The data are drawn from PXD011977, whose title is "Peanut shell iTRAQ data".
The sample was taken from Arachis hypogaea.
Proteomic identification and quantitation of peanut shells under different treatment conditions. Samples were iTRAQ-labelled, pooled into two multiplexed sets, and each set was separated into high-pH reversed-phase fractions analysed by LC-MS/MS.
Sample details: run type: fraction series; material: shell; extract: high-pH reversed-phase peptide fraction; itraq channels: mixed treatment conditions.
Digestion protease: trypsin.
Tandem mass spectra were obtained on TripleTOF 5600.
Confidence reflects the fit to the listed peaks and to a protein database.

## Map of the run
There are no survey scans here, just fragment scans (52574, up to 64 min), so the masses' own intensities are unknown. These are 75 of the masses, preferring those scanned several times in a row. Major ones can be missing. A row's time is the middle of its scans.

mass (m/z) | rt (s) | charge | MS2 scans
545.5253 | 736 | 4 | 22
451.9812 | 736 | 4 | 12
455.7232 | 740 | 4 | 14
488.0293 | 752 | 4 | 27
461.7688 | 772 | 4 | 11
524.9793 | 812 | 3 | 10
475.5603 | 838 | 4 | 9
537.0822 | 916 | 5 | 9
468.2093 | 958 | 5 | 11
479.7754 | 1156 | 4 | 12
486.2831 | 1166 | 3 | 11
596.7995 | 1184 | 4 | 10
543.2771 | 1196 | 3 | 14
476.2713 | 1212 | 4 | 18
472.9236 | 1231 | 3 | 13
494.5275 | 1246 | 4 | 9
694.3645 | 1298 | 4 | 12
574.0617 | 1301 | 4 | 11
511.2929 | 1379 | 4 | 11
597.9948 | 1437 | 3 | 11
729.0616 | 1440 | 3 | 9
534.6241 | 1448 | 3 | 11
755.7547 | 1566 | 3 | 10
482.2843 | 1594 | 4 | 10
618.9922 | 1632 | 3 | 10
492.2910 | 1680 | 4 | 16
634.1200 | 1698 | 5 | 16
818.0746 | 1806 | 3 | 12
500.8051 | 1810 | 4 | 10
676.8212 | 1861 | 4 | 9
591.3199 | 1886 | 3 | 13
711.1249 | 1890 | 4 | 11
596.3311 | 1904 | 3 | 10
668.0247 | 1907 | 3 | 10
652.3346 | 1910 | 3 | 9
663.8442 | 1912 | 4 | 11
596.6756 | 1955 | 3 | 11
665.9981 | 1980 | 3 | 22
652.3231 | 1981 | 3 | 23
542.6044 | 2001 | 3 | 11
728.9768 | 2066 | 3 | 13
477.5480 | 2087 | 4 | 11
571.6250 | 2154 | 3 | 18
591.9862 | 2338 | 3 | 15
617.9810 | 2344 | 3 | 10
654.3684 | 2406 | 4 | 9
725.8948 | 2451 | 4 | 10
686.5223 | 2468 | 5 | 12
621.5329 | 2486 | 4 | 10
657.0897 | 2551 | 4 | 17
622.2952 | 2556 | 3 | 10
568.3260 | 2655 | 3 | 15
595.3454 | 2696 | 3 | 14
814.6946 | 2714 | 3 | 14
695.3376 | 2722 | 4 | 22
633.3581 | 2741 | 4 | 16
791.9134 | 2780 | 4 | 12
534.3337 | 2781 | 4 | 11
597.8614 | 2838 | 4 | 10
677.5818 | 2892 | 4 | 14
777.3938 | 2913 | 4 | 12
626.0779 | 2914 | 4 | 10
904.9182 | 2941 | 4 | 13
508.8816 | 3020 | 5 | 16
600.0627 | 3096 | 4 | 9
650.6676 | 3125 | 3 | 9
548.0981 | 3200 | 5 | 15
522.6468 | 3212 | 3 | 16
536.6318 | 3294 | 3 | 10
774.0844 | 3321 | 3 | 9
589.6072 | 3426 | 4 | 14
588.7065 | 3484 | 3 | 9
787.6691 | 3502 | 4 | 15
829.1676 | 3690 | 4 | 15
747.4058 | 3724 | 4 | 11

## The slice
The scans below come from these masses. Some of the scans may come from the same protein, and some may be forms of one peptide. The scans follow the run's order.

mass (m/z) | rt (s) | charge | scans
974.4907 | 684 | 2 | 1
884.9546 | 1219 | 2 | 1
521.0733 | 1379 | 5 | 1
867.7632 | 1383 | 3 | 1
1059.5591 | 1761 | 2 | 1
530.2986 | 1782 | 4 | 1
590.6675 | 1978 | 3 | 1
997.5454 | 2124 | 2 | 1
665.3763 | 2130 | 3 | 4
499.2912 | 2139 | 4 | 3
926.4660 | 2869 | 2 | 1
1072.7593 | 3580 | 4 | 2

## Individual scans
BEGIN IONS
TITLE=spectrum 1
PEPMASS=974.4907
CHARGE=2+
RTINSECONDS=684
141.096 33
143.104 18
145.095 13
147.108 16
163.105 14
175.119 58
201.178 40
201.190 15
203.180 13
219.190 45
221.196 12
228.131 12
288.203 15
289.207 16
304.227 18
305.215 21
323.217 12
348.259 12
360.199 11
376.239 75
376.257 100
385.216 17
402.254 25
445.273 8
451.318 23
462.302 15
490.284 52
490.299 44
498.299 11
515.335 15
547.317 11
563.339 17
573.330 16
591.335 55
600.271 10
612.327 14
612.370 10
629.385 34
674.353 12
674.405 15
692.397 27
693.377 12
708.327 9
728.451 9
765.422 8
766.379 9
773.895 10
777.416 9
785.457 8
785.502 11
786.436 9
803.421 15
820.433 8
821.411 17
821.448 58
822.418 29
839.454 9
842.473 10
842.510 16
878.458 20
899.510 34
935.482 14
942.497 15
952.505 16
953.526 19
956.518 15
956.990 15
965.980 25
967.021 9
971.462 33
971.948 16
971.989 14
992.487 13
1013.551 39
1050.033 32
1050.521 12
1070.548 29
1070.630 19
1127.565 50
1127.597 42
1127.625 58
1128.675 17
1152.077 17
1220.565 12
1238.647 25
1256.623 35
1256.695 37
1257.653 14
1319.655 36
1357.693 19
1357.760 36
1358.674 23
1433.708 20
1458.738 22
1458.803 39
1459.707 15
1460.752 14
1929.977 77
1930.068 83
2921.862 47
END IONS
Best hit: (+304.21)-ANTTEGGGGGGGVNINIR, probability 99%
Protein: Ubiquitin domain-containing protein (Ahy_Scaffold1g107194, A0A444WUT7)
Identified fragments:
mz,ion
175.119,y1
288.203,y2
305.215,whole tag
348.259,a1
376.257,b1
385.216,y3-NH3
402.254,y3
462.302,a2
490.299,b2
498.299,y4-NH3
515.335,y4
563.339,a3
573.330,b3-H2O
591.335,b3
629.385,y5
692.397,b4
728.451,y6
785.457,y7
803.421,b5-H2O
821.448,b5
842.473,y8
878.458,b6
899.510,y9
935.482,b7
956.518,y10
965.980,parent-NH3++
992.487,b8
1013.551,y11
1127.597,y13
1220.565,b12
1238.647,y14-H2O
1256.623,y14
1319.655,b13
1357.693,y15
1433.708,b14
1458.738,y16

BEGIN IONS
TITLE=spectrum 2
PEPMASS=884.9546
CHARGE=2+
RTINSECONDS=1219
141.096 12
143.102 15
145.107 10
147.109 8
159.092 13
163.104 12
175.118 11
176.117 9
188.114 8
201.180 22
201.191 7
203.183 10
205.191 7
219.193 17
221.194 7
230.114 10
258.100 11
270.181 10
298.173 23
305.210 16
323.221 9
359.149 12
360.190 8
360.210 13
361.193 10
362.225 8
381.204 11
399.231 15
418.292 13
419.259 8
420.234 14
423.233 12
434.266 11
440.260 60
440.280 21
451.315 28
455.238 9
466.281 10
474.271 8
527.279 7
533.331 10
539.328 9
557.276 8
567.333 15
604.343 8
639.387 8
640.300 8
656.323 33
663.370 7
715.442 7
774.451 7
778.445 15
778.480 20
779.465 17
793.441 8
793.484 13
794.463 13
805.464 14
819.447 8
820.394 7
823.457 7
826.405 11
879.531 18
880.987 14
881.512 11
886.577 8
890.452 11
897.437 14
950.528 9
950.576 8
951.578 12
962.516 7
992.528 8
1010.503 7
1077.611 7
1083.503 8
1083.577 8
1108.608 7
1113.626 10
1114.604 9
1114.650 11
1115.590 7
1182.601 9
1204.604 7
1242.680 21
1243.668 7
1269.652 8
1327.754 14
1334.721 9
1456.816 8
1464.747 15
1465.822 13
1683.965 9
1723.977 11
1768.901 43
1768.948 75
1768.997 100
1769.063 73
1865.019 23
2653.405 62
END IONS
Best hit: (+42.01)-GVVTQEYATPAAVPPAR, probability 90%
Protein: Bet v I/Major latex protein domain-containing protein (Ahy_B04g070186, A0A444ZFJ7)
Identified fragments:
mz,ion
175.118,y1
270.181,a3
298.173,b3
399.231,b4
423.233,y4-NH3
440.260,y4
527.279,b5
539.328,y5
656.323,b6
778.445,y8
950.528,y10
1113.626,y11

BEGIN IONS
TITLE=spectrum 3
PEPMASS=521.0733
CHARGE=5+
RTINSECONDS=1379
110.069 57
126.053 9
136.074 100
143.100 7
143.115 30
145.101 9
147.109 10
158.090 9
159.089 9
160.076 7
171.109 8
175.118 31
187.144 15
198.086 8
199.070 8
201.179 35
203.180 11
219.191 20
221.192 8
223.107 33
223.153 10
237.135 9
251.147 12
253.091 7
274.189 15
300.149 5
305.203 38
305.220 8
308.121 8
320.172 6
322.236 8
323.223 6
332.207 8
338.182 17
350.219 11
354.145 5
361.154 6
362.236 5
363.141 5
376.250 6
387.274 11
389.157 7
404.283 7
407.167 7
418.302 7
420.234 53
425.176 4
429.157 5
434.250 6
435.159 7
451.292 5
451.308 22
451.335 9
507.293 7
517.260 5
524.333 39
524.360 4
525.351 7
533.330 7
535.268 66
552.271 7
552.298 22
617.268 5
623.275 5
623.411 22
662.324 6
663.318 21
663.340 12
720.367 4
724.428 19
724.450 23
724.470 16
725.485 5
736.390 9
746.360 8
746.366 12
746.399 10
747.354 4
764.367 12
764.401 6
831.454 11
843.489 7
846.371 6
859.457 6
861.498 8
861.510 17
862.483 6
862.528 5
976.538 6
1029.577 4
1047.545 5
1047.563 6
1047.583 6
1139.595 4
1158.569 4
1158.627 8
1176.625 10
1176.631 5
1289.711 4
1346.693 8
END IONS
Best hit: (+304.21)-DDQTLQSYGLEADHTVHLVR, probability 99%
Protein: Ubiquitin domain-containing protein (Ahy_Scaffold1g107194, A0A444WUT7)
Identified fragments:
mz,ion
110.069,imm. H
136.074,imm. Y
158.090,y1-NH3
175.118,y1
237.135,int(VH)
274.189,y2
320.172,int(HTV-H2O)
338.182,int(HTV)
350.219,int(VHL)
354.145,int(DHT)
387.274,y3
420.234,b1
517.260,b2-H2O
524.333,y4
535.268,b2
623.411,y5
663.318,b3
724.450,y6
746.360,b4-H2O
746.399,y13-H2O++
747.354,b4-NH3
764.367,b4
843.489,y7-H2O
859.457,b5-H2O
861.510,y7
976.538,y8
1029.577,y9-H2O
1047.563,y9
1176.625,y10
1289.711,y11
1346.693,y12

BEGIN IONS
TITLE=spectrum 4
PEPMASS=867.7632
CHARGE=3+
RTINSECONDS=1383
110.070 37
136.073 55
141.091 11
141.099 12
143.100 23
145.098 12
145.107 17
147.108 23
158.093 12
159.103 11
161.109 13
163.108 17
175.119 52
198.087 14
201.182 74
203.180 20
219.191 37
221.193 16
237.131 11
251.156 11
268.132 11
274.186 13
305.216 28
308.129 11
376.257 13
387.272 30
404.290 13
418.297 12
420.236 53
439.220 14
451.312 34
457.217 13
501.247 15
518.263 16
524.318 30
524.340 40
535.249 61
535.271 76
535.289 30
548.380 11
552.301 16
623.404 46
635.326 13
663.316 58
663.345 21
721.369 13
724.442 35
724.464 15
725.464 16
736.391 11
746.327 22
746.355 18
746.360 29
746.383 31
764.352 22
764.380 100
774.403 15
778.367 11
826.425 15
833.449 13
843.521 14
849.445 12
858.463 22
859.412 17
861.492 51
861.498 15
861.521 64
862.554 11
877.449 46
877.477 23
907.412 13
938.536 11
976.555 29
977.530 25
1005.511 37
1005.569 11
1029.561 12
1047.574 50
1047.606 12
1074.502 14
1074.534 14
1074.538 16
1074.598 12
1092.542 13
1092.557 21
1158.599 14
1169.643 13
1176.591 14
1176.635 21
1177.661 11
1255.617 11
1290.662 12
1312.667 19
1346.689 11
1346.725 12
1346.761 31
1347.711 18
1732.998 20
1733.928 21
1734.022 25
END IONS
The same neutral mass as scan 3, in a different charge state and at about the same time. Shared peaks include scan 3's y1, y2, y3, y4, y5, y6, y7 and y9.
Best hit: (+304.21)-DDQTLQSYGLEADHTVHLVR, probability 99%
Protein: Ubiquitin domain-containing protein (Ahy_Scaffold1g107194, A0A444WUT7)
Identified fragments:
mz,ion
110.070,imm. H
136.073,imm. Y
158.093,y1-NH3
175.119,y1
274.186,y2
387.272,y3
420.236,b1
524.340,y4
535.271,b2
623.404,y5
635.326,a3
663.316,b3
724.442,y6
746.360,b4-H2O
746.383,y13-H2O++
764.380,b4
861.498,y7
877.449,b5
1005.511,b6
1029.561,y9-H2O
1047.574,y9
1074.538,b7-H2O
1092.542,b7
1158.599,y10-H2O
1176.591,y10
1255.617,b8
1346.725,y12

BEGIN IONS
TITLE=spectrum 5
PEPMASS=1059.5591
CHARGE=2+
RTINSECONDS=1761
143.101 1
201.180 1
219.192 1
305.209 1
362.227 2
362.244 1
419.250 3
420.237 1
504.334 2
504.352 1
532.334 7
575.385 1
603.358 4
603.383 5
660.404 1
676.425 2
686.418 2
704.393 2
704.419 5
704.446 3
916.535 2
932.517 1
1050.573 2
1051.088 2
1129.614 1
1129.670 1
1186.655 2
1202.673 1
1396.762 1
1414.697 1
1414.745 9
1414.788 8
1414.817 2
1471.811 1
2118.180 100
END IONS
Best hit: (+304.21)-GGLATPMGGGVSSLNVQLR, probability 90%
Protein: Isopropylmalate dehydrogenase-like domain-containing protein (Ahy_Scaffold1g107188, A0A444WUX6)
Identified fragments:
mz,ion
305.209,whole tag
362.227,b1
419.250,b2
504.352,a3
532.334,b3
575.385,a4
603.383,b4
676.425,a5
686.418,b5-H2O
704.419,b5
916.535,y8
932.517,b7
1050.573,parent-H2O++
1051.088,parent-NH3++
1129.614,y11
1186.655,y12
1202.673,b11
1396.762,y14-H2O
1414.745,y14
1471.811,b14-H2O

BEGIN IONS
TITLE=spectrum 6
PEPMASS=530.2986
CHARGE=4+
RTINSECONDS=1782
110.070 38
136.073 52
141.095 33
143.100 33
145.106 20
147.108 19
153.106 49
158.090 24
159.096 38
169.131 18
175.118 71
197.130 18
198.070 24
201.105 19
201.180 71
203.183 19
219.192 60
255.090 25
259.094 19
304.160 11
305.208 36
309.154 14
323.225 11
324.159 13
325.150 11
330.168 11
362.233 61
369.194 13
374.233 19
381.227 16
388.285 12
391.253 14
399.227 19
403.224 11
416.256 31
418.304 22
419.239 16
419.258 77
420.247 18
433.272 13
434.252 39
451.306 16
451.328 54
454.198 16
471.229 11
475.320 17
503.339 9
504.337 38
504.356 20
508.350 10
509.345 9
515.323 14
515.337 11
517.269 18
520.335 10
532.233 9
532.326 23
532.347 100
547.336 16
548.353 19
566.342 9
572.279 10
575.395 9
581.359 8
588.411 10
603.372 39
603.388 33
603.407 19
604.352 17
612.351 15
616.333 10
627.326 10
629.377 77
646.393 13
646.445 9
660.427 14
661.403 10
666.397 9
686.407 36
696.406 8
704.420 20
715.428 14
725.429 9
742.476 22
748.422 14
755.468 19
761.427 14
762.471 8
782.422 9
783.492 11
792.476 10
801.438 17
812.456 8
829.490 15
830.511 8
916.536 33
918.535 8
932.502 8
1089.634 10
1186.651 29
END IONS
The same neutral mass as scan 5, in a different charge state and at about the same time. The peaks in common include scan 5's b1, b2, b3, b4, b5, b7, y8 and y12.
Best hit: (+304.21)-GGLATPMGGGVSSLNVQLR, probability 99%
Protein: Isopropylmalate dehydrogenase-like domain-containing protein (Ahy_Scaffold1g107188, A0A444WUX6)
Identified fragments:
mz,ion
158.090,y1-NH3
175.118,y1
362.233,b1
399.227,y3-NH3
416.256,y3
419.258,b2
504.337,a3
515.323,y4
532.347,b3
603.372,b4
612.351,y5-NH3
629.377,y5
686.407,b5-H2O
704.420,b5
725.429,y6-NH3
812.456,y7-NH3
829.490,y7
916.536,y8
932.502,b7
1186.651,y12

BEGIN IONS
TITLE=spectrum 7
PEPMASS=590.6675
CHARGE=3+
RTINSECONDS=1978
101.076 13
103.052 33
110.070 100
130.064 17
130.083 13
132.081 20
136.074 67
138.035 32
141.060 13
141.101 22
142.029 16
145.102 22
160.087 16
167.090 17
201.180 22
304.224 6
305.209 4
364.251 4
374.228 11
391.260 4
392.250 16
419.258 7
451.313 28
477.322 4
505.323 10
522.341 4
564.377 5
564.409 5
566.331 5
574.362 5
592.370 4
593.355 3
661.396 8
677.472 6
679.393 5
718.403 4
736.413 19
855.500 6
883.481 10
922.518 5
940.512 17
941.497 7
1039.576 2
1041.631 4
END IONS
Best hit: none found

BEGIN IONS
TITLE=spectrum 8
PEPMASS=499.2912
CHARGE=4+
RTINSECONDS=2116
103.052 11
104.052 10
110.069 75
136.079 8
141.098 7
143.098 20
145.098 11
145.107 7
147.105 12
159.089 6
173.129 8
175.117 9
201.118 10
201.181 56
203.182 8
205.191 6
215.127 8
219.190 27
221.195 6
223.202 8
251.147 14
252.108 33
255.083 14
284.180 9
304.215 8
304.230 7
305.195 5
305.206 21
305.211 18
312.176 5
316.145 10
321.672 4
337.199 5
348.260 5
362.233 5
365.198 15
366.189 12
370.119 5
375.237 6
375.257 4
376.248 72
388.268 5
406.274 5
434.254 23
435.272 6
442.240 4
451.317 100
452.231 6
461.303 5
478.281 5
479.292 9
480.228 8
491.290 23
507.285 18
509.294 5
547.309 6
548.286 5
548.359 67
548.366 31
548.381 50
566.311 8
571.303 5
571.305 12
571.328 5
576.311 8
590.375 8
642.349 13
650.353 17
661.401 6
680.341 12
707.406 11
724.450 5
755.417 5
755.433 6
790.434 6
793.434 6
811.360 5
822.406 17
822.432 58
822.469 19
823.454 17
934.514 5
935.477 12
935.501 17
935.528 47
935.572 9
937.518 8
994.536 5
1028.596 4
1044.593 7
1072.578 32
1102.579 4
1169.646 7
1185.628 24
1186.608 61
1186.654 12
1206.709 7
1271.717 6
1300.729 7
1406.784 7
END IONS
Best hit: (+304.21)-AMSLDIHNLFPK(+304.21), probability 99%
Protein: Bet v I/Major latex protein domain-containing protein (Ahy_B04g070186, A0A444ZFJ7)
Identified fragments:
mz,ion
104.052,imm. M
110.069,imm. H
305.211,whole tag
348.260,a1
376.248,b1
451.317,y1
479.292,a2
507.285,b2
548.366,y2
576.311,b3-H2O
650.353,b9++
707.406,b4
822.432,b5
935.528,b6
1072.578,b7
1186.608,b8

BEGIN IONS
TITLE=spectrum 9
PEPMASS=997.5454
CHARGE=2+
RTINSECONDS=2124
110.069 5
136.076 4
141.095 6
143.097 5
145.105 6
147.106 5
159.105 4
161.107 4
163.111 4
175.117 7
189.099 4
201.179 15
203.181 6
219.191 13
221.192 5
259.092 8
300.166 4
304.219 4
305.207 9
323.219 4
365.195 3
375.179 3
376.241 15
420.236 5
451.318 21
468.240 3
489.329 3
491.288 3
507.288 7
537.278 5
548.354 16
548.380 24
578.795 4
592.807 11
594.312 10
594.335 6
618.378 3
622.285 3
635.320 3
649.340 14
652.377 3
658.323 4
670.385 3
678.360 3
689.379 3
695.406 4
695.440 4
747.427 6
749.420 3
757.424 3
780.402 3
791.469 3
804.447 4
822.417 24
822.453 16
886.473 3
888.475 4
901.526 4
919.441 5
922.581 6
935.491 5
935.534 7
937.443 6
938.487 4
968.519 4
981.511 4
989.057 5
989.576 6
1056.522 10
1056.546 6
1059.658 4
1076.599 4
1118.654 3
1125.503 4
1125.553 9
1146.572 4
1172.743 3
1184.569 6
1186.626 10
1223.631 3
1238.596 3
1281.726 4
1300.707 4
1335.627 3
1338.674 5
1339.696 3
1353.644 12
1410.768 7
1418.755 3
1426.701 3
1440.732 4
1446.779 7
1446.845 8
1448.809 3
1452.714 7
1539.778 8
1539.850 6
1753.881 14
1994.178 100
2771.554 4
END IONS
The same neutral mass as scan 8, in a different charge state and at about the same time. Shared peaks include that scan's b2, b5, b6, b8 and y1.
Best hit: (+304.21)-AMSLDIHNLFPK(+304.21), probability 99%
Protein: Bet v I/Major latex protein domain-containing protein (Ahy_B04g070186, A0A444ZFJ7)
Identified fragments:
mz,ion
110.069,imm. H
451.318,y1
507.288,b2
548.380,y2
594.312,b3
695.440,y3
822.417,b5
922.581,y5
935.534,b6
989.057,parent-NH3++
1186.626,b8
1446.779,b10

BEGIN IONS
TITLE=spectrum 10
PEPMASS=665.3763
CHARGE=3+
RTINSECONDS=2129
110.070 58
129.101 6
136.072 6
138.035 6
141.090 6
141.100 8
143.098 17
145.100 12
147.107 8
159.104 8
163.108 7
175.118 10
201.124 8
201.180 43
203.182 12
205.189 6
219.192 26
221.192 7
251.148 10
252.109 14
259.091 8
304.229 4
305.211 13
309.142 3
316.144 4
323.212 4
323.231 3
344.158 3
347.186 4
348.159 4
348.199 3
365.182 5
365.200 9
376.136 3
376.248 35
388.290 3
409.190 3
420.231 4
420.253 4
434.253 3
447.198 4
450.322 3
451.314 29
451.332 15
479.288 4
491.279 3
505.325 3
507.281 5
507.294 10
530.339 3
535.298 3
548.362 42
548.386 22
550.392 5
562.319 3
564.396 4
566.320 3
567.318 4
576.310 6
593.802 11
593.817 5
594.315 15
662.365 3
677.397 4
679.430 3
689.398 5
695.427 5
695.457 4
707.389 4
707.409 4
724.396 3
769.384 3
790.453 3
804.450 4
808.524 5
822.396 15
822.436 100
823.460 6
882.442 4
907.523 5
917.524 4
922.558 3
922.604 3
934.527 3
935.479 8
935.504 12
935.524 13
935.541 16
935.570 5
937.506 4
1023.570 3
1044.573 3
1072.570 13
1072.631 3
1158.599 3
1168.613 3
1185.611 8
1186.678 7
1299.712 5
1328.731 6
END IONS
The same neutral mass as scan 8, in a different charge state and at about the same time. Shared peaks include that scan's b1, b2, b4, b5, b6, b7, y1 and y2.
Best hit: (+304.21)-AMSLDIHNLFPK(+304.21), probability 99%
Protein: Bet v I/Major latex protein domain-containing protein (Ahy_B04g070186, A0A444ZFJ7)
Identified fragments:
mz,ion
110.070,imm. H
201.124,int(SL)
251.148,int(IH)
252.109,int(HN)
305.211,whole tag
376.248,b1
451.314,y1
479.288,a2
507.294,b2
548.362,y2
566.320,a3
576.310,b3-H2O
593.817,b8++
594.315,b3
689.398,b4-H2O
695.427,y3
707.409,b4
808.524,y4
822.436,b5
907.523,a6
917.524,b6-H2O
922.558,y5
935.524,b6
1044.573,a7
1072.570,b7
1168.613,b8-H2O
1299.712,b9

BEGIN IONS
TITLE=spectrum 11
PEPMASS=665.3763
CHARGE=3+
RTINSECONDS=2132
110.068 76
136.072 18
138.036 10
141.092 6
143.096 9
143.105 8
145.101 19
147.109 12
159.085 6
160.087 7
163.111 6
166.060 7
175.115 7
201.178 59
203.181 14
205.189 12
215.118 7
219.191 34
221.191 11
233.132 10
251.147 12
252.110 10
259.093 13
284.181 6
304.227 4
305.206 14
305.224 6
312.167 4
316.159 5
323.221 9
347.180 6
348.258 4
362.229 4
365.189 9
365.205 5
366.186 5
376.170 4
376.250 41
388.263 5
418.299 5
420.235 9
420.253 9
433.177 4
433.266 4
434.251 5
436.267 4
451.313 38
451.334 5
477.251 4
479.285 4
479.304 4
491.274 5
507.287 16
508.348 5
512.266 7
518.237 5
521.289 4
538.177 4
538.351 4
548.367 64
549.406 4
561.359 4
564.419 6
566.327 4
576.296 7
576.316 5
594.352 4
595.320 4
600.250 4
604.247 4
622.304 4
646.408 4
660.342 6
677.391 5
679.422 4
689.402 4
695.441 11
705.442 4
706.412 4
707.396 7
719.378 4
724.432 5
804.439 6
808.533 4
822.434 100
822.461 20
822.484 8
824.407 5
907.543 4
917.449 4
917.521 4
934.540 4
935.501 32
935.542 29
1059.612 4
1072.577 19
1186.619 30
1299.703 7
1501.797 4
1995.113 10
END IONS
The same precursor as scan 10 and at about the same time. Shared peaks include that scan's b4, b5, b7, b9, y1, y2, y3 and y4.
Best hit: (+304.21)-AMSLDIHNLFPK(+304.21), probability 99%
Protein: Bet v I/Major latex protein domain-containing protein (Ahy_B04g070186, A0A444ZFJ7)
Identified fragments:
mz,ion
110.068,imm. H
252.110,int(HN)
348.258,a1
376.250,b1
451.313,y1
479.304,a2
507.287,b2
548.367,y2
566.327,a3
576.316,b3-H2O
689.402,b4-H2O
695.441,y3
707.396,b4
804.439,b5-H2O
808.533,y4
822.434,b5
917.521,b6-H2O
935.501,b6
1059.612,y6
1072.577,b7
1186.619,b8
1299.703,b9

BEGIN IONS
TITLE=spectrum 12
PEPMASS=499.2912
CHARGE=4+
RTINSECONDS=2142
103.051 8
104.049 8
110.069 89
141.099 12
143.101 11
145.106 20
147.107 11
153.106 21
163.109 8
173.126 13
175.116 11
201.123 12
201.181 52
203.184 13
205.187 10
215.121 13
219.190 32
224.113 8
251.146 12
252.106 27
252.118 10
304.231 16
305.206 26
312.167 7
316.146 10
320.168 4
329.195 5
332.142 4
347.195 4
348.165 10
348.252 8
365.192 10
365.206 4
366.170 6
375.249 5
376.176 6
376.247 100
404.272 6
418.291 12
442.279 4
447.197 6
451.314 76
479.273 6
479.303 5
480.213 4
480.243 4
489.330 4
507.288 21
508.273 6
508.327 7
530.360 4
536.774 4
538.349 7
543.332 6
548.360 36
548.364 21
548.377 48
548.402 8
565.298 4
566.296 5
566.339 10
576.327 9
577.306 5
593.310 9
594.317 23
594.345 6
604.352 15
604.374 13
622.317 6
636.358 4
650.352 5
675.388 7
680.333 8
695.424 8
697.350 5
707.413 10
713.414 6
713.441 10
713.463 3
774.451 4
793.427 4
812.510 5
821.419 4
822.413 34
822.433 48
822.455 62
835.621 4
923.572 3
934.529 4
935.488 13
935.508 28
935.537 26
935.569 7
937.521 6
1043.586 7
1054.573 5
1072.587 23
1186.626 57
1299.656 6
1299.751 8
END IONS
Same precursor as scan 8 and at about the same time. Recurring here: scan 8's b4, b5, b6, b7, b8, b9++, y1 and y2.
Best hit: (+304.21)-AMSLDIHNLFPK(+304.21), probability 99%
Protein: Bet v I/Major latex protein domain-containing protein (Ahy_B04g070186, A0A444ZFJ7)
Identified fragments:
mz,ion
110.069,imm. H
348.252,a1
365.192,int(IHN)
376.247,b1
451.314,y1
479.303,a2
507.288,b2
530.360,y2-H2O
548.377,y2
594.317,b3
650.352,b9++
707.413,b4
822.433,b5
935.508,b6
1054.573,b7-H2O
1072.587,b7
1186.626,b8

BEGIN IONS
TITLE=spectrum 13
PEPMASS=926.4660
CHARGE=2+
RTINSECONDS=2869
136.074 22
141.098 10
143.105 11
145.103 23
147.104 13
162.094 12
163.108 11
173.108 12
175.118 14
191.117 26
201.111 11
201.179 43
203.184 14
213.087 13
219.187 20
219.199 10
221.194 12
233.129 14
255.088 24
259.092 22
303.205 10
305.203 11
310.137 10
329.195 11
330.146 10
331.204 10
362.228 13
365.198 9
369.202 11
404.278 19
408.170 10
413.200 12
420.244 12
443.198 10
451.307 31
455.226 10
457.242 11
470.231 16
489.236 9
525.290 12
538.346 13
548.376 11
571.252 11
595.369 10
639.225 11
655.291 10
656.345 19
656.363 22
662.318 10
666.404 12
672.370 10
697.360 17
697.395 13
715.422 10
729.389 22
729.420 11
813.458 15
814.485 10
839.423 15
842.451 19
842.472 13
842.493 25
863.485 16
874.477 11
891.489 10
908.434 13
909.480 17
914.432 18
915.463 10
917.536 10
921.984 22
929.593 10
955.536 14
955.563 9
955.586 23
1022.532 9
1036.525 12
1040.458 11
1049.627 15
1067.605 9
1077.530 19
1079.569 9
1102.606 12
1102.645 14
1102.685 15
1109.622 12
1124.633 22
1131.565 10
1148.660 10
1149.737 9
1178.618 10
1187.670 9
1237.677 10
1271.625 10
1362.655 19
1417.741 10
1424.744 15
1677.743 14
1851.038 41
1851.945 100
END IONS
Best hit: none found

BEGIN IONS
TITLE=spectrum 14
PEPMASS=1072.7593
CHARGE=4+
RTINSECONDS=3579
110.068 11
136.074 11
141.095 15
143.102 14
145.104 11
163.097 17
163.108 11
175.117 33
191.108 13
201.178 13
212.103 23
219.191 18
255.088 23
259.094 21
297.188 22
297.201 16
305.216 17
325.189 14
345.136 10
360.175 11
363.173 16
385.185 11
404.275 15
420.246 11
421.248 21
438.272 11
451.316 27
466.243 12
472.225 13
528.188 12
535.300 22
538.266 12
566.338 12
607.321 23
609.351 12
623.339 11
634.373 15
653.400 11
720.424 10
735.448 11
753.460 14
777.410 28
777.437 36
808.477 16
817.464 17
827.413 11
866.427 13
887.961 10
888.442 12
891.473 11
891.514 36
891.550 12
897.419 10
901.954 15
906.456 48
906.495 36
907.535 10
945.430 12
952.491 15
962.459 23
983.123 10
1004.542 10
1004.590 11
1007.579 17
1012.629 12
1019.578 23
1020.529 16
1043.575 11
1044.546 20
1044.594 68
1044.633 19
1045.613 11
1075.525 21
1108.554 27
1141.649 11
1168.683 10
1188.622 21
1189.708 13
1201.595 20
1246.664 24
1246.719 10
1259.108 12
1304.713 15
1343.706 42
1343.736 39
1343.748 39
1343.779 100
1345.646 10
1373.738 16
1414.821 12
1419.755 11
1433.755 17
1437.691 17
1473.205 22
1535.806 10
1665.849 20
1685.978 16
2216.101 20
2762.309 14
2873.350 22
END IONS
Best hit: (+304.21)-TEVSGVLYHEM(+15.99)THVWQWNGNGQAPGGLIEGIADFVR, probability 80%; alternatively (+304.21)-TEVSGLVYHEM(+15.99)THVWQWNGNGQAPGGLIEGIADFVR, probability 5%
Two adjacent residues could be the other way round.
Protein: Basic secretory protease (Ahy_A09g042186, A0A445BF66), if the peptide is right
Identified fragments under the best match:
mz,ion
136.074,imm. Y
175.117,y1
305.216,whole tag
421.248,y3
535.300,b2
607.321,y5
634.373,b3
777.437,y7
888.442,y8-H2O
906.456,y8
952.491,b14++
1246.664,y12
1343.736,y13
1419.755,b10
1437.691,b22++
1473.205,b23++

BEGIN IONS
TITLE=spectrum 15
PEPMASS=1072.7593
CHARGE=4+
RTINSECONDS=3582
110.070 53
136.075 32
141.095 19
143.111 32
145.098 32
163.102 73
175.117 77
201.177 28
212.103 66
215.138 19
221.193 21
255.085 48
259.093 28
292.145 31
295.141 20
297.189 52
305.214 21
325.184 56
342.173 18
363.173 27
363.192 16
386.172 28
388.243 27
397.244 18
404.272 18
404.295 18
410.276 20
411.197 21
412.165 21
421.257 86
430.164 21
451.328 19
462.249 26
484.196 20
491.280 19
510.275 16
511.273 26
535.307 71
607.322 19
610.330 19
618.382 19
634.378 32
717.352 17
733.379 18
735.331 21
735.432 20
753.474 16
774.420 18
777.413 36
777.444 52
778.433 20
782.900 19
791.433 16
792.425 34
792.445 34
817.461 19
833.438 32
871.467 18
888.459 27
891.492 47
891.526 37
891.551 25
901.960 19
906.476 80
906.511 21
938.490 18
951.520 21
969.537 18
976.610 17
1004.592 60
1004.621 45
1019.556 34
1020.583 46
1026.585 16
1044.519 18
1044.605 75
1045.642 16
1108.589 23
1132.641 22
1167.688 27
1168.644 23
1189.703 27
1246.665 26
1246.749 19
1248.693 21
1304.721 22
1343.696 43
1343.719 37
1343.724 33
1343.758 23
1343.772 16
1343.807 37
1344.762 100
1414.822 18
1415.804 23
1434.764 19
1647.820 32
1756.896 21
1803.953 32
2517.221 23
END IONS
Best hit: (+304.21)-TEVSGVLYHEM(+15.99)THVWQWNGNGQAPGGLIEGIADFVR, probability 85%
Protein: Basic secretory protease (Ahy_A09g042186, A0A445BF66)
Identified fragments:
mz,ion
110.070,imm. H
136.075,imm. Y
175.117,y1
212.103,int(PGG)
305.214,whole tag
421.257,y3
510.275,y9++
535.307,b2
607.322,y5
634.378,b3
777.413,y7
778.433,b5
791.433,y16-H2O++
888.459,y8-H2O
906.476,y8
1019.556,y9
1132.641,y10
1246.665,y12
1343.724,y13

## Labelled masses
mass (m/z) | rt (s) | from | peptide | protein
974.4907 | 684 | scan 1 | (+304.21)-ANTTEGGGGGGGVNINIR | Ubiquitin domain-containing protein (A0A444WUT7)
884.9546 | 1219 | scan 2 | (+42.01)-GVVTQEYATPAAVPPAR | Bet v I/Major latex protein domain-containing protein (A0A444ZFJ7)
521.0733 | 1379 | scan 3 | (+304.21)-DDQTLQSYGLEADHTVHLVR | Ubiquitin domain-containing protein (A0A444WUT7)
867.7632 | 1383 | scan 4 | (+304.21)-DDQTLQSYGLEADHTVHLVR | Ubiquitin domain-containing protein (A0A444WUT7)
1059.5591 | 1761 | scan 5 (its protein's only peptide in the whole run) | (+304.21)-GGLATPMGGGVSSLNVQLR | Isopropylmalate dehydrogenase-like domain-containing protein (A0A444WUX6) (rests on one peptide)
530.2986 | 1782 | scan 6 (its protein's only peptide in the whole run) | (+304.21)-GGLATPMGGGVSSLNVQLR | Isopropylmalate dehydrogenase-like domain-containing protein (A0A444WUX6) (rests on one peptide)
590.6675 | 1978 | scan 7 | unassigned | -
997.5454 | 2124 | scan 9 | (+304.21)-AMSLDIHNLFPK(+304.21) | Bet v I/Major latex protein domain-containing protein (A0A444ZFJ7)
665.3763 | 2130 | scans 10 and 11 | (+304.21)-AMSLDIHNLFPK(+304.21) | Bet v I/Major latex protein domain-containing protein (A0A444ZFJ7)
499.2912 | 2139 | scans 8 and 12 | (+304.21)-AMSLDIHNLFPK(+304.21) | Bet v I/Major latex protein domain-containing protein (A0A444ZFJ7)
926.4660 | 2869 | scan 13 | unassigned | -
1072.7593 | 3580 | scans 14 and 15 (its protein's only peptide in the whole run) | (+304.21)-TEVSGVLYHEM(+15.99)THVWQWNGNGQAPGGLIEGIADFVR | Basic secretory protease (A0A445BF66) (rests on one peptide)

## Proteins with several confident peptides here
- Scans 1, 3 and 4: 2 peptides of Ubiquitin domain-containing protein (Ahy_Scaffold1g107194, A0A444WUT7). These scans cover residues 12-29 and 75-94 of its 531 residues.
- Scans 2, 8, 9, 10, 11 and 12: 2 peptides of Bet v I/Major latex protein domain-containing protein (Ahy_B04g070186, A0A444ZFJ7). These scans cover residues 2-18 and 22-33 of its 157 residues.